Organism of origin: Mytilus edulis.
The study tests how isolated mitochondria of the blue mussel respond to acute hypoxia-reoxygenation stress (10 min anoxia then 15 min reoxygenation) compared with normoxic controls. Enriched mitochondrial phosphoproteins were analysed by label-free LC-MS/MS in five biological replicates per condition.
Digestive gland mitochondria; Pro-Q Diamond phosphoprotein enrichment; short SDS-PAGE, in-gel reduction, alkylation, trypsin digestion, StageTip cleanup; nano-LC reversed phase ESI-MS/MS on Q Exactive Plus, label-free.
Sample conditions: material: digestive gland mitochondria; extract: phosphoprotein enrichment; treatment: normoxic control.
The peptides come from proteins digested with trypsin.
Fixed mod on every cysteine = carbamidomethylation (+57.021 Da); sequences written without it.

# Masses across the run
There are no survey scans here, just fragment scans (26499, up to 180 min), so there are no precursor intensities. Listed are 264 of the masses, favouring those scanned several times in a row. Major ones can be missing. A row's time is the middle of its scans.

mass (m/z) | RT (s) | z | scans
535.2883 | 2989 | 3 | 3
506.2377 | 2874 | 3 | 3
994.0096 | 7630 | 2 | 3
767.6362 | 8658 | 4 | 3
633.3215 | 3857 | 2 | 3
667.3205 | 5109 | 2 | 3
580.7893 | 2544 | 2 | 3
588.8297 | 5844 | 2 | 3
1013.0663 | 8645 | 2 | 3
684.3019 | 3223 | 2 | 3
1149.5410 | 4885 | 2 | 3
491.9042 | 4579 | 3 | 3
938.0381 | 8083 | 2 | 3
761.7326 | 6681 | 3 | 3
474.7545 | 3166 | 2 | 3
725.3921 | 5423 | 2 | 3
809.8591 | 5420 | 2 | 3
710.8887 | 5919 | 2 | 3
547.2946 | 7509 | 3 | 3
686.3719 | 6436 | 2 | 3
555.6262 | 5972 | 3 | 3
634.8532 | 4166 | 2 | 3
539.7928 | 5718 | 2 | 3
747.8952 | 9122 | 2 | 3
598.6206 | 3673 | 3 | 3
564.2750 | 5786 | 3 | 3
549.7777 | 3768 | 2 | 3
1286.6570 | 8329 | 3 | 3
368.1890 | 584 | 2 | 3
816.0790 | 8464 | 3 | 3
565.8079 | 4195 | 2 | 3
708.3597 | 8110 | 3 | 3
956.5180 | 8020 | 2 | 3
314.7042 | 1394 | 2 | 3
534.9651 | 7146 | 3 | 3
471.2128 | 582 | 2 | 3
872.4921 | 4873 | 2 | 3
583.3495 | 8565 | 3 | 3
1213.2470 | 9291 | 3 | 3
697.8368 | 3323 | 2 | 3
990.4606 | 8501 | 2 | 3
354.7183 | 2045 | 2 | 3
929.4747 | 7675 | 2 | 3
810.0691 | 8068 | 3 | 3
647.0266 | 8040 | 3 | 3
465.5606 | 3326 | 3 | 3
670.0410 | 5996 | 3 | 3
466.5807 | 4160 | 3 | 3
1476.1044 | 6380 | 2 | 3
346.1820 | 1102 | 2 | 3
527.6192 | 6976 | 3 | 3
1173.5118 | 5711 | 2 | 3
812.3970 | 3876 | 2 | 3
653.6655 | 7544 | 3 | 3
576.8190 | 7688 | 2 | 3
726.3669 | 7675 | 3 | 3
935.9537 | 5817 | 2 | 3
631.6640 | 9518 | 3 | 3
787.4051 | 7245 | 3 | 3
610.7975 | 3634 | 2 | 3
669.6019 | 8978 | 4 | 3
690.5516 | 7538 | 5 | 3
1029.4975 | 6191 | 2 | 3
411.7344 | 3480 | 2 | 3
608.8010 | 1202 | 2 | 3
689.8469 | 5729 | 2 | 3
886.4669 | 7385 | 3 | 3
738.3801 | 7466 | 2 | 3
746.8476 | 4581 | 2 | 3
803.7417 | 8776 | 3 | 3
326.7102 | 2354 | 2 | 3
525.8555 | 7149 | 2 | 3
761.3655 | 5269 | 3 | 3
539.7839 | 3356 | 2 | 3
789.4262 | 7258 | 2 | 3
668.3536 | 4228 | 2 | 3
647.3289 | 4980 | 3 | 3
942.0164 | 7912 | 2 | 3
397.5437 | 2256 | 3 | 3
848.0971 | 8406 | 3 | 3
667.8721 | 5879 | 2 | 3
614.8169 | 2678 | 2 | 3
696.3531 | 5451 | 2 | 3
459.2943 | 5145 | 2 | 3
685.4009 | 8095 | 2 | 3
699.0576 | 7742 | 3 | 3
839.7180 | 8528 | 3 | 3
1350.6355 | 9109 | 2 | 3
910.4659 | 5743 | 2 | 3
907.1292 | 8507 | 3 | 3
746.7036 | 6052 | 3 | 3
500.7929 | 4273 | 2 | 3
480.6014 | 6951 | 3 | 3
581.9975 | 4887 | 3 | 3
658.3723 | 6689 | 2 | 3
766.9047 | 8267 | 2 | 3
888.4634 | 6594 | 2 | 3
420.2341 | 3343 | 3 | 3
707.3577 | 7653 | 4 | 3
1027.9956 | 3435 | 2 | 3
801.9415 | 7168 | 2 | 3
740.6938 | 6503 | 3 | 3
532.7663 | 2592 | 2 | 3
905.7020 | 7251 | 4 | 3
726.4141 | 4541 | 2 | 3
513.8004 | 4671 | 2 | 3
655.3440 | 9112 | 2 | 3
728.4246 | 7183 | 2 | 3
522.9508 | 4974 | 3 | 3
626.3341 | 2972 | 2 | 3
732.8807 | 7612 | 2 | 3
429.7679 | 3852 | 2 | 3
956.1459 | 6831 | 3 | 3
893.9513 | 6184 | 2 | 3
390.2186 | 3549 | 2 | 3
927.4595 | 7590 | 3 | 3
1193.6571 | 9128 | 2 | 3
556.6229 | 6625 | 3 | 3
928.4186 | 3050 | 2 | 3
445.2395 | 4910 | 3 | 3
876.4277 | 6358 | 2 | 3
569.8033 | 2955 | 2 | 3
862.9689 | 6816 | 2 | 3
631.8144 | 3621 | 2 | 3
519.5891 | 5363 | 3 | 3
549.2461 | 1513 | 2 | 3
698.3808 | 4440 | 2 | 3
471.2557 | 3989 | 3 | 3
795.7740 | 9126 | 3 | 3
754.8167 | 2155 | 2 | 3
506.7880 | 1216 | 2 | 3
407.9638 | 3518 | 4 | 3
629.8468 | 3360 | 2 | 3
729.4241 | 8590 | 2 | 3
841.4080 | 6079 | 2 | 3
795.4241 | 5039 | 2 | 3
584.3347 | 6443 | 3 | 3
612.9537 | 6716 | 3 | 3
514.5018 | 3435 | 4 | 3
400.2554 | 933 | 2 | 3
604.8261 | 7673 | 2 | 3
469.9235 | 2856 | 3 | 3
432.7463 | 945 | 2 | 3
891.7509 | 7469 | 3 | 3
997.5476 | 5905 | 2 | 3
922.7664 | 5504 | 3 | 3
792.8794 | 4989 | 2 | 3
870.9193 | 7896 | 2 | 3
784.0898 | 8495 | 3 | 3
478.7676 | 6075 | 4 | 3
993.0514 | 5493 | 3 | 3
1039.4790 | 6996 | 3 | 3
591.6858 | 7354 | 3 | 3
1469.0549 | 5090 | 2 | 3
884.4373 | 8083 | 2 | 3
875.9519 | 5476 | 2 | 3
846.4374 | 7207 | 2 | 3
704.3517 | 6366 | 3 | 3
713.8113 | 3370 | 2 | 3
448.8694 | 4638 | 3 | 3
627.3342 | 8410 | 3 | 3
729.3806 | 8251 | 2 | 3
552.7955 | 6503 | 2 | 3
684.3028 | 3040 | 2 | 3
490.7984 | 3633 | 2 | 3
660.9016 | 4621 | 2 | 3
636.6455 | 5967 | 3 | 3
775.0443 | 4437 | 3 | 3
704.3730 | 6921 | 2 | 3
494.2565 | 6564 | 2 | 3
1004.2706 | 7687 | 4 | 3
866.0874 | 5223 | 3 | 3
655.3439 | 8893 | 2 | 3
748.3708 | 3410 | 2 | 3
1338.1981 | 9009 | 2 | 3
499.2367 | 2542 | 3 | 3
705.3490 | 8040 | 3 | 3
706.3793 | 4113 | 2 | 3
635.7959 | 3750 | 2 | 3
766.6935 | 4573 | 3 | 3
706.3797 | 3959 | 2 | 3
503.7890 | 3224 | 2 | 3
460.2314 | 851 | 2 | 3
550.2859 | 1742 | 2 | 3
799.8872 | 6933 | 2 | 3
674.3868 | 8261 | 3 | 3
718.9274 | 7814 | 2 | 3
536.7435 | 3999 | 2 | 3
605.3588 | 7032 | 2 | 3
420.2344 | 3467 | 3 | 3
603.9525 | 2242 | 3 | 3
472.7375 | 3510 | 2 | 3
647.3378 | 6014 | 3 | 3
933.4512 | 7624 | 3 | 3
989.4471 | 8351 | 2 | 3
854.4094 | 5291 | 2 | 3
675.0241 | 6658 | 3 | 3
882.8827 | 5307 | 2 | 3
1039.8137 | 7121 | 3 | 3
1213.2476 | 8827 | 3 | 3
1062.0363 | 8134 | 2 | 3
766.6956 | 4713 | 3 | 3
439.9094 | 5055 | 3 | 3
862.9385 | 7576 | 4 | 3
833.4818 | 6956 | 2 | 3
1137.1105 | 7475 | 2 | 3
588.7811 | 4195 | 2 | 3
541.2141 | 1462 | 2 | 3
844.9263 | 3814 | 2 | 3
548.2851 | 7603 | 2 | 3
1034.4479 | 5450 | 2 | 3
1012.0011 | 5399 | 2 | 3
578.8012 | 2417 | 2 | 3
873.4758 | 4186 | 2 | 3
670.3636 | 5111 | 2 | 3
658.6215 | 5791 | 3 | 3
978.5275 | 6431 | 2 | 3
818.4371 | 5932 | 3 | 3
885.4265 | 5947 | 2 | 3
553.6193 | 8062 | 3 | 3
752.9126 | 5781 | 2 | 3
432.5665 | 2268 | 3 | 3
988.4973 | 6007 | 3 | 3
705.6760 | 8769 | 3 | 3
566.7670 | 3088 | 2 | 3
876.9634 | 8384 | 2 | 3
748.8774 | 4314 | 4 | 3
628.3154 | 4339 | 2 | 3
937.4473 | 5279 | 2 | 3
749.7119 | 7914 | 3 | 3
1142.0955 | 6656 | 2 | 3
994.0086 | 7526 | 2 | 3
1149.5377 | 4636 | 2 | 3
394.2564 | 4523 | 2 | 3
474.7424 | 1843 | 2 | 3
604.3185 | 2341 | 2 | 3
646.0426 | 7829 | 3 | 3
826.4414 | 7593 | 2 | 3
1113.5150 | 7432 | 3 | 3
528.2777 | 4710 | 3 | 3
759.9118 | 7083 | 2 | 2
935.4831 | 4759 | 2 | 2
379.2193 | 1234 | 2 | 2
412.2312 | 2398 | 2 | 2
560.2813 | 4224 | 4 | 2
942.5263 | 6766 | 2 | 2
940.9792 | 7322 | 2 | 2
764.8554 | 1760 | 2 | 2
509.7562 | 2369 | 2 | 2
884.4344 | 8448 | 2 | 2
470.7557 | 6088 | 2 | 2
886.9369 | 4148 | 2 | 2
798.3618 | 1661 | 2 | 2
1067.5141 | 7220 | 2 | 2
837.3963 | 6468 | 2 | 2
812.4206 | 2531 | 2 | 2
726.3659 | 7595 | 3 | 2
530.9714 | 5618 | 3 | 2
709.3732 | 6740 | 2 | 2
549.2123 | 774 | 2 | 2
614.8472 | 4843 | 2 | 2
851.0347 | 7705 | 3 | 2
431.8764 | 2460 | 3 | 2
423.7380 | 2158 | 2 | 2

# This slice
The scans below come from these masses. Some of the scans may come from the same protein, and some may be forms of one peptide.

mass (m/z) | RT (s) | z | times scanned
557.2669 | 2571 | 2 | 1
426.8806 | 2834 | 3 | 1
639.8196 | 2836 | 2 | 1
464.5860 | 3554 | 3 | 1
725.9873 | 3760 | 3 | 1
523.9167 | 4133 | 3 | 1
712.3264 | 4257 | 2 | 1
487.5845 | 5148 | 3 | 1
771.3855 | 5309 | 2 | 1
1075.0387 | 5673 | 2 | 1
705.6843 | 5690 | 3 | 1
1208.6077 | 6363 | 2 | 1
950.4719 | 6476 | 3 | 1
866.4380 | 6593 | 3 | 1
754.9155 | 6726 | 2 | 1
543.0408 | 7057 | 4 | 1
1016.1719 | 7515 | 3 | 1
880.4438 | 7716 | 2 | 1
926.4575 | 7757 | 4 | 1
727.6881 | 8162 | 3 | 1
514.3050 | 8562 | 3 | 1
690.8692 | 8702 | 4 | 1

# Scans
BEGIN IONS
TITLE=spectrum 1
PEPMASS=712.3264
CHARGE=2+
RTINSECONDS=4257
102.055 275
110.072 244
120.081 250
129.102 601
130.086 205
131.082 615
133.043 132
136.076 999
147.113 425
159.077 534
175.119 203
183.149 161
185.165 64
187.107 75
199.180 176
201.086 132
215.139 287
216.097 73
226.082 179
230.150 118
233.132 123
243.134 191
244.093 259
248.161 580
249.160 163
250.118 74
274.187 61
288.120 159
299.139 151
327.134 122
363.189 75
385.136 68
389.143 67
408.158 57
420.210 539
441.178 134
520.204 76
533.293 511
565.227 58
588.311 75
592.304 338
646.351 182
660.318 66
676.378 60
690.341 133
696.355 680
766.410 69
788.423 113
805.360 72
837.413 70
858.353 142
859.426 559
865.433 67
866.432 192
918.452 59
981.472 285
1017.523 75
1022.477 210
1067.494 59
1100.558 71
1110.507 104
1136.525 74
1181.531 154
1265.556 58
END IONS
Interpreted peaks: y1 at 147.113; y2 at 248.161; y3 at 363.189; y4 at 420.210; y5 at 533.293; y6 at 696.355; y7 at 859.426; y8 at 1022.477; y9 at 1136.525; y10 at 1265.556; b2 at 159.077; b3 at 288.120; b5 at 565.227; y1-H2O at 129.102; y1-NH3 at 130.086; y2-H2O at 230.150; b4-NH3 at 385.136; a2 at 131.082; int(AE) at 201.086; int(EN-CO) at 216.097; int(EN-H2O) at 226.082; int(EN) at 244.093; int(YY-CO) at 299.139; int(YY) at 327.134; int(NYY) at 441.178; E immonium at 102.055; Y immonium at 136.076
Best hit: SAENYYYLGDTK [0.90]

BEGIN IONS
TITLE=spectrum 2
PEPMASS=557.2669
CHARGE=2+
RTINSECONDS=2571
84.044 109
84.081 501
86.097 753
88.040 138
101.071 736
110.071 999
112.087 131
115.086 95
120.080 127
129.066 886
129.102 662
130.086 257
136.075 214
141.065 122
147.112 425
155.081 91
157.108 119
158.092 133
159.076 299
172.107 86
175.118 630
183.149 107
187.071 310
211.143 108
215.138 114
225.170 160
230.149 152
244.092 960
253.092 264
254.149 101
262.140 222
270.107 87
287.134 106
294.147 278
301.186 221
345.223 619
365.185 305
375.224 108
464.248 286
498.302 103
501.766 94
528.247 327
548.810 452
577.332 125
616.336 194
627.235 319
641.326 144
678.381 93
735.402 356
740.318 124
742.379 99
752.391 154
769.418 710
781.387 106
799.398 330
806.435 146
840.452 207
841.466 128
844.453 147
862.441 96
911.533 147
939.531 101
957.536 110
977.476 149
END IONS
Interpreted peaks: y1 at 147.112; y2 at 294.147; y3 at 365.185; y4 at 528.247; y5 at 641.326; y6 at 742.379; y7 at 799.398; b2 at 129.066; b3 at 244.092; y1-H2O at 129.102; y1-NH3 at 130.086; y2-CH4SO at 230.149; y3-CH4SO at 301.186; y4-CH4SO at 464.248; y5-CH4SO at 577.332; y6-CH4SO at 678.381; y7-CH4SO at 735.402; y7-H2O at 781.387; y8-CH4SO at 806.435; a2 at 101.071; K-NH3 immonium at 84.081; L/I immonium at 86.097; D immonium at 88.040; Y immonium at 136.075
Best hit: GADAGTLYAM[+15.9949]K [0.99]
Probably mixed in: RLVEGVDAVR, 2+, precursor 557.32. Ions: y1 at 175.118; y3 at 345.223; b4 at 498.302; y6 at 616.336; b7 at 769.418; b8 at 840.452; y8 at 844.453; y9 at 957.536

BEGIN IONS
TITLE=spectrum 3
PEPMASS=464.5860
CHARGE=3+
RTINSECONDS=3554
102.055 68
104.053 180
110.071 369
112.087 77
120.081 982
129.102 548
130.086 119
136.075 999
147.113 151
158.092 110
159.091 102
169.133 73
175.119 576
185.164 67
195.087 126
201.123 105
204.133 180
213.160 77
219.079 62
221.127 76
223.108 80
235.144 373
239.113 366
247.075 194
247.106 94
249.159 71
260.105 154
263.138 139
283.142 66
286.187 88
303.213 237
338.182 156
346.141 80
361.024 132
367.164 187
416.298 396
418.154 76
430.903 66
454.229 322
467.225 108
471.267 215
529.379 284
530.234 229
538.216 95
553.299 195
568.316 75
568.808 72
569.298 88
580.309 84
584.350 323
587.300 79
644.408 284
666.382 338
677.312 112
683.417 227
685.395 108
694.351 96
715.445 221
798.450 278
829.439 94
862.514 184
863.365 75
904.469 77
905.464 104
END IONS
Interpreted peaks: y1 at 175.119; y2 at 303.213; y3 at 416.298; y4 at 529.379; y5 at 644.408; y6 at 715.445; b6 at 677.312; y1-NH3 at 158.092; y2-NH3 at 286.187; R-NH3 immonium at 112.087; Y immonium at 136.075
Best hit: [-17.0265]-QTYTSIADILKR [0.90]

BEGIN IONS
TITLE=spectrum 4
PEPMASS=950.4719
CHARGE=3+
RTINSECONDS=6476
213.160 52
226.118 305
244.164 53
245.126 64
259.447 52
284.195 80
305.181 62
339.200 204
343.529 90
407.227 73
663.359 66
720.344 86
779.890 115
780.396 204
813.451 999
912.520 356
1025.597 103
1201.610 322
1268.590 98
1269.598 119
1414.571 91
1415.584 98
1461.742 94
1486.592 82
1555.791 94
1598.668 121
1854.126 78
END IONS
Interpreted peaks: y7 at 813.451; y7 2+ at 407.227; y8 at 912.520; y9 at 1025.597; b14 at 1598.668; y2-NH3 at 245.126; int(PQ) at 226.118; int(PQI) at 339.200
Best hit: LAPQISLHDDYDDDPQIVPQVNLSR with an M+1 precursor [0.50]; or LAPQISLHDDYDDDPQ[+0.9840]IVPQVNLSR [0.05]
The extra dalton could be deamidation or an isotope peak.

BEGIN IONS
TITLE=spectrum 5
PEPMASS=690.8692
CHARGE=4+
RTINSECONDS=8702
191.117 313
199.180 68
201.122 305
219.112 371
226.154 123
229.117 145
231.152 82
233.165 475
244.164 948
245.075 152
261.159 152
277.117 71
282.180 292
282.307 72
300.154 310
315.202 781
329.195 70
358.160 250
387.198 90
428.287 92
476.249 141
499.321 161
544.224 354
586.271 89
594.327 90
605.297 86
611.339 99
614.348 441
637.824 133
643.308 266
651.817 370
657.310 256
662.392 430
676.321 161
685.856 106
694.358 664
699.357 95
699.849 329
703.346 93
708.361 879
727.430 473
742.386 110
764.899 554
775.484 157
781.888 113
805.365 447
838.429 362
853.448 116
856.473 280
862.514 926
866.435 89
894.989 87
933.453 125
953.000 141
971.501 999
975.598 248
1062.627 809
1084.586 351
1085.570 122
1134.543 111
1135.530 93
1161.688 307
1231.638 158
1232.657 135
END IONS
Interpreted peaks: y2 at 244.164; y3 at 315.202; y4 at 428.287; y5 at 499.321; y6 at 614.348; y7 at 727.430; y8 at 856.473; y9 at 971.501; y10 at 1084.586; y11 at 1231.638; b4 at 476.249; b5 at 605.297; b6 at 676.321; b7 at 805.365; b8 at 933.453; b10 at 1134.543; b12 2+ at 651.817; b13 2+ at 708.361; b14 2+ at 764.899; b15 2+ at 838.429; b16 2+ at 894.989; y2-H2O at 226.154; b3-H2O at 329.195; b12-NH3 2+ at 643.308; b13-H2O 2+ at 699.357; b13-NH3 2+ at 699.849; int(AF-CO) at 191.117; int(ID-CO) at 201.122; int(AF) at 219.112; int(ID) at 229.117; int(IF-CO) at 233.165; int(DE) at 245.075; int(IF) at 261.159; int(FE) at 277.117; int(PAI) at 282.180; int(LDA) at 300.154; int(IDE) at 358.160
Best hit: KAFEEAEKNSPAIIFIDELDAIAPK with an M+1 precursor [0.99]

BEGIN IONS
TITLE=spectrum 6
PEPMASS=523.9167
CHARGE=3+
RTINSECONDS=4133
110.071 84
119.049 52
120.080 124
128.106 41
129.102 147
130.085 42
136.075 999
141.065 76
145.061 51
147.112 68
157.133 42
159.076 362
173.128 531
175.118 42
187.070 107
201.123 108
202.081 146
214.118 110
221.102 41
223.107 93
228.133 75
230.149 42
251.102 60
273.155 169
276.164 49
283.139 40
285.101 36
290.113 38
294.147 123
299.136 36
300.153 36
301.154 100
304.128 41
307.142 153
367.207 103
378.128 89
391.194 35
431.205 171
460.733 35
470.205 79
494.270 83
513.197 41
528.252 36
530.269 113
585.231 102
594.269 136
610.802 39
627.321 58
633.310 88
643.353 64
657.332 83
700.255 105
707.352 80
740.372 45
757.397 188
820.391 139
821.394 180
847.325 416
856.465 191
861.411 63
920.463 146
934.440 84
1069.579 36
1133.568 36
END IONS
Interpreted peaks: y1 at 147.112; y2 at 294.147; y3 at 431.205; y4 at 594.269; y5 at 707.352; y6 at 821.394; y7 at 920.463; y7 2+ at 460.733; y10 at 1133.568; y11 2+ at 610.802; b2 at 187.070; y1-H2O at 129.102; y1-NH3 at 130.085; y2-CH4SO at 230.149; y3-CH4SO at 367.207; y5-CH4SO at 643.353; y6-CH4SO at 757.397; y7-CH4SO at 856.465; y9-NH3 2+ at 530.269; y10-CH4SO at 1069.579; a2 at 159.076; int(SGG) at 202.081; int(GGV) at 214.118; int(NLY) at 391.194; int(NLYH) at 528.252; H immonium at 110.071; Y immonium at 136.075
Best hit: DAYSGGVVNLYHM[+15.9949]K [0.99]

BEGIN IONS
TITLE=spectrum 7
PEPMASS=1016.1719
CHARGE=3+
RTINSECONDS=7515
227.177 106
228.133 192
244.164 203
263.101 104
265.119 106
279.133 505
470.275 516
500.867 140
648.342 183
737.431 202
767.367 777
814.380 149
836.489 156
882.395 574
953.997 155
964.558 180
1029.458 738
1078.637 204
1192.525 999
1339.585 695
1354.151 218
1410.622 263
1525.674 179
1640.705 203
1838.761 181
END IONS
Interpreted peaks: y6 at 767.367; y7 at 882.395; y8 at 1029.458; y9 at 1192.525; y10 at 1339.585; y11 at 1410.622; y12 at 1525.674; y13 at 1640.705; b2 at 227.177; b10 at 1078.637; int(VQ) at 228.133; int(FD) at 263.101; int(PPFK) at 470.275
Best hit: ILN[+0.9840]PPFKPAVVQTDDAFYFDQEFTSR [0.45]; or ILNPPFKPAVVQTDDAFYFDQEFTSR with an M+1 precursor [0.40]
The extra dalton could be deamidation or an isotope peak.

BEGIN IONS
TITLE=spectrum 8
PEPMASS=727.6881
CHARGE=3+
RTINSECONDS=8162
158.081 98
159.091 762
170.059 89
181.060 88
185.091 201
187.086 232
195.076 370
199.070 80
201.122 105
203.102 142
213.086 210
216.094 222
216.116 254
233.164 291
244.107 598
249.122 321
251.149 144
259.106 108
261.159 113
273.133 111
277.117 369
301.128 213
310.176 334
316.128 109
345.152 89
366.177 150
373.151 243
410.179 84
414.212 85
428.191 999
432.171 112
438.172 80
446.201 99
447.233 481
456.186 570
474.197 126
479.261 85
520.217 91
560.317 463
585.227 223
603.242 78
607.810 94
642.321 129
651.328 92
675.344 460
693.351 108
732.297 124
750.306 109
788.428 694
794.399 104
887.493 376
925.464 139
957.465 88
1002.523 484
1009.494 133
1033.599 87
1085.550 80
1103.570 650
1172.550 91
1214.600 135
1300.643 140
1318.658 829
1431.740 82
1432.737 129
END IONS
Interpreted peaks: y2 at 310.176; y3 at 447.233; y4 at 560.317; y5 at 675.344; y6 at 788.428; y7 at 887.493; y8 at 1002.523; y9 at 1103.570; y11 at 1318.658; y12 at 1431.740; b4 at 474.197; b5 at 603.242; b6 at 750.306; y9-H2O at 1085.550; y10-NH3 at 1214.600; y10-NH3 2+ at 607.810; y11-H2O at 1300.643; b2-H2O at 213.086; b4-H2O at 456.186; b5-H2O at 585.227; b6-H2O at 732.297; a2 at 203.102; a4 at 446.201; int(IS) at 201.122; int(FI-CO) at 233.164; int(GW) at 244.107; int(EF-CO) at 249.122; int(LH) at 251.149; int(EF-H2O) at 259.106; int(FI) at 261.159; int(HY-CO) at 273.133; int(EF) at 277.117; int(HY) at 301.128; int(WE) at 316.128; int(TGW) at 345.152; int(DLH) at 366.177; int(GWE) at 373.151; int(LHY) at 414.212; int(SQTD) at 432.171; int(LDLH) at 479.261; int(GWEF) at 520.217; W immonium at 159.091; y12 isotope at 1432.737
Best hit: ETGWEFISQTDVLDLHYK [0.99]

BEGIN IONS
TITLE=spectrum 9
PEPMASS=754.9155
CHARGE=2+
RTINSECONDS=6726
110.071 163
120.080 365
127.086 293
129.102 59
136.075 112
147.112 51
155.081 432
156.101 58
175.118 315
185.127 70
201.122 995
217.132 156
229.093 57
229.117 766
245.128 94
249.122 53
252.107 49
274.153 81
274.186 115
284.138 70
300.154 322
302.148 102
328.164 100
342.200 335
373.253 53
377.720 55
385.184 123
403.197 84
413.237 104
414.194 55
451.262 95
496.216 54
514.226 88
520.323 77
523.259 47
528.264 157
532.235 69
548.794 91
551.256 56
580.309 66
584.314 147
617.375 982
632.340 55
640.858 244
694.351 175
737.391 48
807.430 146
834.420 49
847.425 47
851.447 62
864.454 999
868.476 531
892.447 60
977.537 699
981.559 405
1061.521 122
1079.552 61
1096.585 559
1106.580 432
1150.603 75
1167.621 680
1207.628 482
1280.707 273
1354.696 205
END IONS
Interpreted peaks: y1 at 175.118; y2 at 274.186; y3 at 373.253; y4 at 520.323; y5 at 617.375; y6 2+ at 377.720; y7 at 868.476; y8 at 981.559; y9 at 1096.585; y9 2+ at 548.794; y10 at 1167.621; y10 2+ at 584.314; y11 at 1280.707; y11 2+ at 640.858; b2 at 229.117; b3 at 342.200; b4 at 413.237; b5 at 528.264; b8 at 892.447; y7-NH3 at 851.447; y9-NH3 at 1079.552; y10-NH3 at 1150.603; y11-NH3 2+ at 632.340; a2 at 201.122; int(LA) at 185.127; int(PF-CO) at 217.132; int(PF) at 245.128; int(NH) at 252.107; int(LAD) at 300.154; int(ADIN) at 414.194; H immonium at 110.071; F immonium at 120.080
Best hit: DILADINHPFVVR [0.99]
Probably mixed in: GPFTEIGINEYLR, 2+, precursor 754.89. Ions: b2 at 155.081; b3 at 302.148; b4 at 403.197; y3 at 451.262; b5 at 532.235; y4 at 580.309; y5 at 694.351; y6 at 807.430; y7 at 864.454; y8 at 977.537; y9 at 1106.580; y10 at 1207.628; y11 at 1354.696

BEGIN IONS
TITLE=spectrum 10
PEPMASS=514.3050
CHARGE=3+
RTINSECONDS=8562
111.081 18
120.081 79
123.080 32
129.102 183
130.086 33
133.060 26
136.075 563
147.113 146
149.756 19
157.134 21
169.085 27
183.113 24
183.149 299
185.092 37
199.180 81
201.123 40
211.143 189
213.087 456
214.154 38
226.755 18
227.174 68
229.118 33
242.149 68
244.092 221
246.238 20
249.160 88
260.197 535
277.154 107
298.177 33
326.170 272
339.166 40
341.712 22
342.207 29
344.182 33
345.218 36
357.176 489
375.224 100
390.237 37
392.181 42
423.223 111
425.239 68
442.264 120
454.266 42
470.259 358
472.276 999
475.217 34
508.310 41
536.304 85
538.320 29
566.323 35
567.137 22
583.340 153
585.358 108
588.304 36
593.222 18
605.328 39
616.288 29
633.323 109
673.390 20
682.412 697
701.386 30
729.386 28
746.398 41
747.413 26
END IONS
Interpreted peaks: y1 at 147.113; y2 at 260.197; y3 at 375.224; y4 at 472.276; y5 at 585.358; y6 at 682.412; y6 2+ at 341.712; b2 at 229.118; b3 at 357.176; b4 at 470.259; b5 at 583.340; b6 at 746.398; y1-H2O at 129.102; y1-NH3 at 130.086; y4-H2O at 454.266; b3-H2O at 339.166; b5-NH3 at 566.323; b6-NH3 at 729.386; a2 at 201.123; a4 at 442.264; int(IP-CO) at 183.149; int(PD-CO) at 185.092; int(LI-CO) at 199.180; int(IP) at 211.143; int(PD) at 213.087; int(QL-CO) at 214.154; int(LI) at 227.174; int(QL) at 242.149; int(DQ) at 244.092; int(IY-CO) at 249.160; int(IY) at 277.154; int(LPD) at 326.170; int(LIY) at 390.237; int(PLPD) at 423.223; int(PLPDL) at 536.304; Y immonium at 136.075
Best hit: LDQLIYIPLPDLK [0.99]

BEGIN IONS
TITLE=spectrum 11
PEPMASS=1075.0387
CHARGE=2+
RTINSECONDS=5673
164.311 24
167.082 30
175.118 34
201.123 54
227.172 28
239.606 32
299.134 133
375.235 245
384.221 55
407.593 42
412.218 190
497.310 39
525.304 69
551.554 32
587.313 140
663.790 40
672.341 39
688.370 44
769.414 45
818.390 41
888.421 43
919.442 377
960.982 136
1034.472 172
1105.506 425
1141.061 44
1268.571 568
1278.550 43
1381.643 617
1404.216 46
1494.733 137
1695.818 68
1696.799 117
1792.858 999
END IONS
Interpreted peaks: y1 at 175.118; y3 at 375.235; y5 at 587.313; y8 at 818.390; y9 at 919.442; y10 at 1034.472; y11 at 1105.506; y12 at 1268.571; y13 at 1381.643; y14 at 1494.733; y16 at 1695.818; y17 at 1792.858; y18 2+ at 960.982; y17-NH3 2+ at 888.421; a2 at 201.123; int(IL) at 227.172; int(PSN) at 299.134; int(PSNI) at 412.218; int(PSNIL) at 525.304
Best hit: DLKPSNILYADTSGSPDSLR [0.99]

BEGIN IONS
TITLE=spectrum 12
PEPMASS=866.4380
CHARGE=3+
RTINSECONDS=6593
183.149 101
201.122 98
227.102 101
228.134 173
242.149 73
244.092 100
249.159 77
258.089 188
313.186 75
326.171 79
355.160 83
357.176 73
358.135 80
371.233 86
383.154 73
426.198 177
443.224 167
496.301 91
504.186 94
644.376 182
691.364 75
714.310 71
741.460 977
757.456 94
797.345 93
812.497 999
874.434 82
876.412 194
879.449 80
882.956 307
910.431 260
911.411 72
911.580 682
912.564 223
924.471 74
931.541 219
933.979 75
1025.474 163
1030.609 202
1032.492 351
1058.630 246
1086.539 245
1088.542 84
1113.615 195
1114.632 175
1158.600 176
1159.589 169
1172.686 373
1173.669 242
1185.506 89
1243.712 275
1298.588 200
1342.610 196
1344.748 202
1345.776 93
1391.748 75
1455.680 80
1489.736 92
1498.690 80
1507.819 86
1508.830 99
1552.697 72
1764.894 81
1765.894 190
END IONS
Interpreted peaks: y6 at 741.460; y6 2+ at 371.233; y7 at 812.497; y9 at 1058.630; y10 at 1172.686; y11 at 1243.712; y12 at 1344.748; y13 at 1507.819; y15 at 1764.894; y15 2+ at 882.956; b4 at 358.135; y15-NH3 2+ at 874.434; y16-H2O 2+ at 924.471; b7-NH3 at 714.310; b10-CH4SO at 1025.474; int(PE) at 227.102; int(PC) at 258.089; int(PEV) at 326.171; y13 isotope at 1508.830; y15 isotope at 1765.894
Best hit: ADNGLLM[+15.9949]TPCYTANFVAPEVLKR with an M+1 precursor [0.90]

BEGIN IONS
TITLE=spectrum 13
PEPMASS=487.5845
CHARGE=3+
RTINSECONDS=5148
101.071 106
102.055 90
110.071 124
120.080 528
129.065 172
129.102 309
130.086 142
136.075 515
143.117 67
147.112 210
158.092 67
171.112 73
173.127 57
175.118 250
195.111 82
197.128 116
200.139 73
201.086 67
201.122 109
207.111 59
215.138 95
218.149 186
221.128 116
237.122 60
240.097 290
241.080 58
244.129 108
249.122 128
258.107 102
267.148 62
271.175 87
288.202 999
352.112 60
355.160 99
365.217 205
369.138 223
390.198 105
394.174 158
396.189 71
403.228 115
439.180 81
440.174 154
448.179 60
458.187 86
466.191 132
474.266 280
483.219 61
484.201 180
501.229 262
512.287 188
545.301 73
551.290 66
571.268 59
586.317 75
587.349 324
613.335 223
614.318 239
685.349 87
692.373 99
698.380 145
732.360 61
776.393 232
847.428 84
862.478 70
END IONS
Interpreted peaks: y1 at 147.112; y2 at 218.149; y3 at 365.217; y4 at 512.287; y5 at 613.335; y6 at 776.393; y7 at 847.428; b2 at 244.129; b4 at 501.229; b5 at 614.318; b6 at 685.349; y1-H2O at 129.102; y1-NH3 at 130.086; y2-H2O at 200.139; y2-NH3 at 201.122; b3-H2O at 355.160; b4-H2O at 483.219; b4-NH3 at 484.201; a5 at 586.317; int(TFF) at 396.189; Q immonium at 101.071; E immonium at 102.055; F immonium at 120.080; Y immonium at 136.075
Best hit: KDEQIAYTFFAK [0.99]

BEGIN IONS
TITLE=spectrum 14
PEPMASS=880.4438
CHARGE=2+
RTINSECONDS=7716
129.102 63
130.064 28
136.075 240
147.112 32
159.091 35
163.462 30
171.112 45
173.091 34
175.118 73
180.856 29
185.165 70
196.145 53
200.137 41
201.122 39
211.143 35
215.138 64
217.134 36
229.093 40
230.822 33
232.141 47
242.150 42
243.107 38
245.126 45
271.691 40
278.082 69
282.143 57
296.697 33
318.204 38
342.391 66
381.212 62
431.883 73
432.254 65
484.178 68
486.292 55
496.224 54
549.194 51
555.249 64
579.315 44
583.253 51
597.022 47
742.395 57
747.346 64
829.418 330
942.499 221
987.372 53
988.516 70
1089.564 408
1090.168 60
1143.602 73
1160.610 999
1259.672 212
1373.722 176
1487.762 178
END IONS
Interpreted peaks: y1 at 175.118; y2 at 232.141; y4 at 432.254; y5 at 579.315; y6 at 742.395; y7 at 829.418; y8 at 942.499; y9 at 1089.564; y10 at 1160.610; y11 at 1259.672; y12 at 1373.722; y13 at 1487.762; y10-NH3 at 1143.602; b5-NH3 at 484.178; b6-NH3 at 583.253; a3 at 245.126; int(VA) at 171.112; int(LS) at 201.122; int(NN) at 229.093; int(QN) at 243.107; Y immonium at 136.075
Best hit: SGQNNVAFLSYFSLGR [0.99]

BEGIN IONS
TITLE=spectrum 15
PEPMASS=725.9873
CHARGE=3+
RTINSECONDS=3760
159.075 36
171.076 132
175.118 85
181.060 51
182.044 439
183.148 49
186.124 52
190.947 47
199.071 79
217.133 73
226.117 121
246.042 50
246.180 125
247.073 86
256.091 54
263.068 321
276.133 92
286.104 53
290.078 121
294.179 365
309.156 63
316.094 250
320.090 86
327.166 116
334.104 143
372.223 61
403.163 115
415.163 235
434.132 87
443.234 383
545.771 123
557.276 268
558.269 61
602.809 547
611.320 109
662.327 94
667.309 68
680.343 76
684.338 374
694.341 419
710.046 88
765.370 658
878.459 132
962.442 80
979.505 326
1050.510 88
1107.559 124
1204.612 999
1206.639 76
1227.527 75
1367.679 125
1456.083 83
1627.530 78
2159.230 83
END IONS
Interpreted peaks: y1 at 175.118; y4 at 443.234; y5 at 557.276; y6 at 694.341; y7 at 765.370; y8 at 878.459; y9 at 979.505; y10 at 1107.559; y11 at 1204.612; y11 2+ at 602.809; y12 at 1367.679; y12 2+ at 684.338; b2 at 263.068; b3 at 320.090; y10-NH3 2+ at 545.771; b2-CH4SO at 199.071; b3-CH4SO at 256.091; int(PQ) at 226.117; int(CE) at 290.078; int(PQT-H2O) at 309.156; int(PQT) at 327.166; int(CEI) at 403.163; int(GSCE) at 434.132
Best hit: DM[+15.9949]GSCEIYPQTIAHNPNGR [0.99]

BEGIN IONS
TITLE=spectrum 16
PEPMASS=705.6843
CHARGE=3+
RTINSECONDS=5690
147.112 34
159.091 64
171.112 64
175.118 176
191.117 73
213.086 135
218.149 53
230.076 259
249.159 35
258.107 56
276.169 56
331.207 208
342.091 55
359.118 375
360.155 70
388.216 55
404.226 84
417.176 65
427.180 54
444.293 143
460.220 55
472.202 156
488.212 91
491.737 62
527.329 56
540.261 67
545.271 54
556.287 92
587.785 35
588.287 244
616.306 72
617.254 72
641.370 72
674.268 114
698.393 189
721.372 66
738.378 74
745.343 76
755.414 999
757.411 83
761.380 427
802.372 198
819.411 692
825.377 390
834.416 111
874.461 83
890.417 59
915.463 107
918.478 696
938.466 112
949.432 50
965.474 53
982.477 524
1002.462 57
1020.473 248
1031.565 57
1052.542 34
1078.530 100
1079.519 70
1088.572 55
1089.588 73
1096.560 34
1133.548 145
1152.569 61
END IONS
Interpreted peaks: y1 at 175.118; y3 at 331.207; y4 at 444.293; y8 at 819.411; y9 at 982.477; y9 2+ at 491.737; y11 at 1152.569; b8 at 834.416; b10 at 1020.473; b11 at 1133.548; y5-CH4SO at 527.329; y6-CH4SO at 641.370; y7-CH4SO at 698.393; y8-CH4SO at 755.414; y8-NH3 at 802.372; y9-CH4SO at 918.478; y10-CH4SO at 1031.565; y10-NH3 at 1078.530; b10-H2O at 1002.462; a2 at 191.117; int(GAE) at 258.107; int(PDF) at 360.155; int(PDFG) at 417.176; int(PDFGA) at 488.212; int(PDFGAE) at 617.254
Best hit: AFKPDFGAEGLYGGNM[+15.9949]LGVR [0.90]

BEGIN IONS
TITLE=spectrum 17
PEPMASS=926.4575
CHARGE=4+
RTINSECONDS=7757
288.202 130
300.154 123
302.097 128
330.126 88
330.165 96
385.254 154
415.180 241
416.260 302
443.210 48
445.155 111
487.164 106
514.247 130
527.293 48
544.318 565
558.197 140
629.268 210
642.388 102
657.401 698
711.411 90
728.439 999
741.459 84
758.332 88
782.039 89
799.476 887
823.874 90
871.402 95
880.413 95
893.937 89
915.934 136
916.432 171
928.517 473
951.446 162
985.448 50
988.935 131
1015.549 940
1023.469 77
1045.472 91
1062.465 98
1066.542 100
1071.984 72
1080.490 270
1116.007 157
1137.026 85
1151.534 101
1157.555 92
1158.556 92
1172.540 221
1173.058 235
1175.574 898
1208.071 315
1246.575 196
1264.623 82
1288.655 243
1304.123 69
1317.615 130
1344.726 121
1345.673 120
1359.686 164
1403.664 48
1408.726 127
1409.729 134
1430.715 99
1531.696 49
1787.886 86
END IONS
Interpreted peaks: y2 at 288.202; y3 at 416.260; y4 at 544.318; y5 at 657.401; y6 at 728.439; y7 at 799.476; y8 at 928.517; y9 at 1015.549; y10 at 1175.574; y11 at 1288.655; y12 at 1359.686; b3 at 300.154; b4 at 415.180; b5 at 514.247; b8 at 871.402; b21 2+ at 1080.490; b22 2+ at 1137.026; b23 2+ at 1172.540; b23 3+ at 782.039; b24 2+ at 1208.071; b25 2+ at 1264.623; y4-NH3 at 527.293; y6-NH3 at 711.411; y10-NH3 at 1158.556; b21-NH3 2+ at 1071.984; int(ADD) at 302.097; int(DDV) at 330.126; int(DVDL) at 443.210; int(DDVD) at 445.155
Best hit: LADDVDLEQVASETHGHVGADLAALCSEAALQQIR [0.99]

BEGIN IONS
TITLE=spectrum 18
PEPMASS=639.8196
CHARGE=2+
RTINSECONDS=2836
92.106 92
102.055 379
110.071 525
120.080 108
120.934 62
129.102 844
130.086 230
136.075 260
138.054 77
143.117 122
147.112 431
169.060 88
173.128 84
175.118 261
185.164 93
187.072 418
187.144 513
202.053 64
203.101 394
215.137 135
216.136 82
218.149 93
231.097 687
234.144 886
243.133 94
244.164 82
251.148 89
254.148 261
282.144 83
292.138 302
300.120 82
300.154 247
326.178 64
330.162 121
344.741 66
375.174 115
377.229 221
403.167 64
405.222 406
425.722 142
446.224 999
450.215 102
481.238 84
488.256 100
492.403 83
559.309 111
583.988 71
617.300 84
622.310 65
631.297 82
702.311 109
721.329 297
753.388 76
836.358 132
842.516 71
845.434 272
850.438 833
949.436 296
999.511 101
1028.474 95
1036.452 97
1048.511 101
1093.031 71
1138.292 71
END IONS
Interpreted peaks: y1 at 147.112; y2 at 234.144; y4 at 446.224; y5 at 559.309; y7 at 753.388; y8 at 850.438; y8 2+ at 425.722; b2 at 187.072; b3 at 300.154; y1-H2O at 129.102; y1-NH3 at 130.086; y2-H2O at 216.136; y9-H2O 2+ at 481.238; b2-H2O at 169.060; b3-H2O at 282.144; b7-H2O at 702.311; a1 at 102.055; precursor-NH3 2+ at 631.297; int(IE-CO) at 215.137; int(IE) at 243.133; int(HI) at 251.148; int(PGH) at 292.138; int(PDS) at 300.120; int(PGHI) at 405.222; int(PGHIPD) at 617.300; H immonium at 110.071
Best hit: EGIEPGHIPDSK [0.99]

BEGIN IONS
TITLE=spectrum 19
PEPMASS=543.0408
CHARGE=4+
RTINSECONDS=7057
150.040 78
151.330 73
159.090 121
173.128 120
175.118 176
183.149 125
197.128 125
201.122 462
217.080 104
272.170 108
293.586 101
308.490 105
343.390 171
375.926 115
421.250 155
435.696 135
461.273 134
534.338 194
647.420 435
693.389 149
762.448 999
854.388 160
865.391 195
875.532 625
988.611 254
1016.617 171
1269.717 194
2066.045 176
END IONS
Interpreted peaks: y1 at 175.118; y3 at 421.250; y4 at 534.338; y5 at 647.420; y6 at 762.448; y7 at 875.532; y8 at 988.611; y11 at 1269.717; b2 at 201.122; a2 at 173.128; int(SE) at 217.080
Best hit: LSEM[+15.9949]GQHVGSHLLDLLFVR with an M+2 precursor [0.95]

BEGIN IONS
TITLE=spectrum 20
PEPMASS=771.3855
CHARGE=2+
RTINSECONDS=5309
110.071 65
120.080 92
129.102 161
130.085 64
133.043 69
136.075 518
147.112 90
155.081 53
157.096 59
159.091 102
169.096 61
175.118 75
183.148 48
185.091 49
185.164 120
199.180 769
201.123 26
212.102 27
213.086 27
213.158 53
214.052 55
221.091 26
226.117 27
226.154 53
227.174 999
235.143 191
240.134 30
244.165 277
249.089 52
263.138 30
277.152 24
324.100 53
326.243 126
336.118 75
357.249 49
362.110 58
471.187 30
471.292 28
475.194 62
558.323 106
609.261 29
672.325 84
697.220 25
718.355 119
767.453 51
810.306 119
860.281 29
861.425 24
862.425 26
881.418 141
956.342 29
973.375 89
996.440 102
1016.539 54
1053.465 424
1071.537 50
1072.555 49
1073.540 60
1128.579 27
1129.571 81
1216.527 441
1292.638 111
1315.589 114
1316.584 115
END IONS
Interpreted peaks: y1 at 147.112; y2 at 244.165; y3 at 357.249; y4 at 471.292; y5 at 558.323; y6 at 718.355; y7 at 881.418; y8 at 996.440; y9 at 1053.465; y10 at 1216.527; y11 at 1315.589; b2 at 227.174; b3 at 326.243; y1-H2O at 129.102; y1-NH3 at 130.085; y2-H2O at 226.154; a2 at 199.180; int(LV-CO) at 185.164; int(LV) at 213.158; int(YG) at 221.091; int(VY-CO) at 235.143; int(VY) at 263.138; int(YC) at 324.100; int(YGD) at 336.118; int(CSN) at 362.110; int(CSNL) at 475.194; C(cam) immonium at 133.043; Y immonium at 136.075; y11 isotope at 1316.584
Best hit: LLVYGDYCSNLPK [0.99]

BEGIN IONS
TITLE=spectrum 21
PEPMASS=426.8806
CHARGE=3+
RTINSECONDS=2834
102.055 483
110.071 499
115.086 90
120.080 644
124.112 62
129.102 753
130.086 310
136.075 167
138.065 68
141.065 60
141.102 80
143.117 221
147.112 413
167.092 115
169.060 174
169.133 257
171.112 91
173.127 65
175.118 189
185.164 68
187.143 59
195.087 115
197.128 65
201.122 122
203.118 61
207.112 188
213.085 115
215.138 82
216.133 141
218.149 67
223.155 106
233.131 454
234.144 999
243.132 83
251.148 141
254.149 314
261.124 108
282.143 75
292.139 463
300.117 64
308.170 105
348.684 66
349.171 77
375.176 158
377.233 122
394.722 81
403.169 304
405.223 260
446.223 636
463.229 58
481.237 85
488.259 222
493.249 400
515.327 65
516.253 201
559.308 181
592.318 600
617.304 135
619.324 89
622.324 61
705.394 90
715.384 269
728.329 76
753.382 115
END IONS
The same neutral mass as scan 18, in a different charge state and at about the same time. Shared peaks include scan 18's y1, y2, y4, y5 and y7.
Interpreted peaks: y1 at 147.112; y2 at 234.144; y3 at 349.171; y4 at 446.223; y5 at 559.308; y6 2+ at 348.684; y7 at 753.382; y1-H2O at 129.102; y1-NH3 at 130.086; y2-H2O at 216.133; y9-H2O 2+ at 481.237; b2-H2O at 169.060; b3-H2O at 282.143; a1 at 102.055; int(PGH) at 292.139; int(PDS) at 300.117; int(GHI) at 308.170; int(PGHI) at 405.223; int(HIPD) at 463.229; int(PGHIPD) at 617.304; H immonium at 110.071
Best hit: EGIEPGHIPDSK [0.99]

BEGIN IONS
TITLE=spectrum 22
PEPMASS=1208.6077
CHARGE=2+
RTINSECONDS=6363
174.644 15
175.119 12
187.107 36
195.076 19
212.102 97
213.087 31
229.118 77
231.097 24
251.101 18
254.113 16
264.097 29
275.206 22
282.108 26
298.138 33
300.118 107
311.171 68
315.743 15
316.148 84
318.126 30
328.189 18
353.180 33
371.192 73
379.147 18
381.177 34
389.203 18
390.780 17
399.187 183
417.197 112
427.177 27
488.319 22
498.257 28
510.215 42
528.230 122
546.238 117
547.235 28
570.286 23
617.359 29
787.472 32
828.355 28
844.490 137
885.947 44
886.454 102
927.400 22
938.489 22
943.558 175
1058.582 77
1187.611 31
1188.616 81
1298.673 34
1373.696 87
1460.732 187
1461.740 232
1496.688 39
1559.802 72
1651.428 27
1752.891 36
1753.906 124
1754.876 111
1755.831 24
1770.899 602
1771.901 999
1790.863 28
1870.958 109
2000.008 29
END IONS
Interpreted peaks: y2 at 275.206; y4 at 488.319; y5 at 617.359; y7 at 787.472; y8 at 844.490; y9 at 943.558; y10 at 1058.582; y11 at 1187.611; y12 at 1373.696; y13 at 1460.732; y14 at 1559.802; y16 at 1770.899; y16 2+ at 885.947; b2 at 231.097; b3 at 318.126; b4 at 417.197; b5 at 546.238; y16-H2O at 1752.891; b2-H2O at 213.087; b3-H2O at 300.118; b4-H2O at 399.187; b5-H2O at 528.230; a4 at 389.203; int(SV) at 187.107; int(PN) at 212.102; int(VE) at 229.118; int(SVE-H2O) at 298.138; int(VPN) at 311.171; int(SVE) at 316.148; y16 2+ isotope at 886.454; y11 isotope at 1188.616; y13 isotope at 1461.740; y16-H2O isotope at 1753.906; y16 isotope at 1771.901
Best hit: ETSVEVPNVSWEDVGGLENVKK with an M+1 precursor [0.95]

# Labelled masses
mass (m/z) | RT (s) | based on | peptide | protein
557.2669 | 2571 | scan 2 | GADAGTLYAM[+15.9949]K | non-specific serine/threonine protein kinase (A0A8S3RZG8)
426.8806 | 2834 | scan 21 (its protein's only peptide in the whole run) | EGIEPGHIPDSK | Sulfurtransferase (A0A8S3QBF6) (rests on one peptide)
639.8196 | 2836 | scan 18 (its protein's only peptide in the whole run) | EGIEPGHIPDSK | Sulfurtransferase (A0A8S3QBF6) (rests on one peptide)
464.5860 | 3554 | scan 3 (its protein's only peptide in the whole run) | [-17.0265]-QTYTSIADILKR | Probable serine/threonine-protein kinase DDB_G0267514,Probable serine/threonine-protein kinase drkC (A0A8S3Q528) (rests on one peptide)
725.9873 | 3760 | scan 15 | DM[+15.9949]GSCEIYPQTIAHNPNGR | Coatomer subunit beta' (A0A8S3QQF2)
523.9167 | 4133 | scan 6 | DAYSGGVVNLYHM[+15.9949]K | Proteasome subunit beta (A0A8S3RX24)
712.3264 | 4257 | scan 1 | SAENYYYLGDTK | VAV (A0A8S3VDH0)
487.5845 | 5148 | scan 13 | KDEQIAYTFFAK | VAV (A0A8S3VDH0)
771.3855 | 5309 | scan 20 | LLVYGDYCSNLPK | VAV (A0A8S3VDH0)
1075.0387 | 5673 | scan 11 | DLKPSNILYADTSGSPDSLR | non-specific serine/threonine protein kinase (A0A8S3RZG8)
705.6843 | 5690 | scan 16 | AFKPDFGAEGLYGGNM[+15.9949]LGVR | Coatomer subunit beta' (A0A8S3QQF2)
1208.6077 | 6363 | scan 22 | ETSVEVPNVSWEDVGGLENVKK with an M+1 precursor | VCP (A0A8S3PVZ6)
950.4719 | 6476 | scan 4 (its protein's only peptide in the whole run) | LAPQISLHDDYDDDPQIVPQVNLSR with an M+1 precursor (uncertain) | SH2B adapter protein 1,SH2B adapter protein 3 (A0A8S3SY93), if the peptide is right (rests on one peptide)
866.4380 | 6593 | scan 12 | ADNGLLM[+15.9949]TPCYTANFVAPEVLKR with an M+1 precursor | non-specific serine/threonine protein kinase (A0A8S3RZG8)
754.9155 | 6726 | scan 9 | DILADINHPFVVR | non-specific serine/threonine protein kinase (A0A8S3RZG8)
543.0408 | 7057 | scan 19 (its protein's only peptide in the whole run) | LSEM[+15.9949]GQHVGSHLLDLLFVR with an M+2 precursor | Trafficking protein particle complex subunit 5 (A0A8S3QTW2) (rests on one peptide)
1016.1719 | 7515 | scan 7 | ILN[+0.9840]PPFKPAVVQTDDAFYFDQEFTSR (uncertain) | non-specific serine/threonine protein kinase (A0A8S3RZG8)
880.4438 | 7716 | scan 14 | SGQNNVAFLSYFSLGR | Coatomer subunit beta' (A0A8S3QQF2)
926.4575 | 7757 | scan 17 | LADDVDLEQVASETHGHVGADLAALCSEAALQQIR | VCP (A0A8S3PVZ6)
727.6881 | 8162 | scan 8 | ETGWEFISQTDVLDLHYK | Proteasome subunit beta (A0A8S3RX24)
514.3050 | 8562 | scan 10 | LDQLIYIPLPDLK | VCP (A0A8S3PVZ6)
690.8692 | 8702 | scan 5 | KAFEEAEKNSPAIIFIDELDAIAPK with an M+1 precursor | VCP (A0A8S3PVZ6)

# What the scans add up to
- Scans 1, 13 and 20: 3 peptides of VAV (MEDL_67046, A0A8S3VDH0). These scans cover residues 289-301, 503-514 and 779-790 of its 897 residues.
- Scans 2, 7, 9, 11 and 12: 5 peptides of non-specific serine/threonine protein kinase (MEDL_26216, A0A8S3RZG8). These scans cover residues 81-91, 111-123, 330-355, 516-535 and 547-569 of its 656 residues.
- Scans 5, 10, 17 and 22: 4 peptides of VCP (MEDL_2453, A0A8S3PVZ6). These scans cover residues 179-203, 281-315, 357-378 and 544-556 of its 709 residues.
- Scans 6 and 8: 2 peptides of Proteasome subunit beta (MEDL_25257, A0A8S3RX24). These scans cover residues 235-266 of its 275 residues.
- Scans 14, 15 and 16: 3 peptides of Coatomer subunit beta' (MEDL_13517, A0A8S3QQF2). These scans cover residues 308-326, 384-403 and 685-700 of its 916 residues.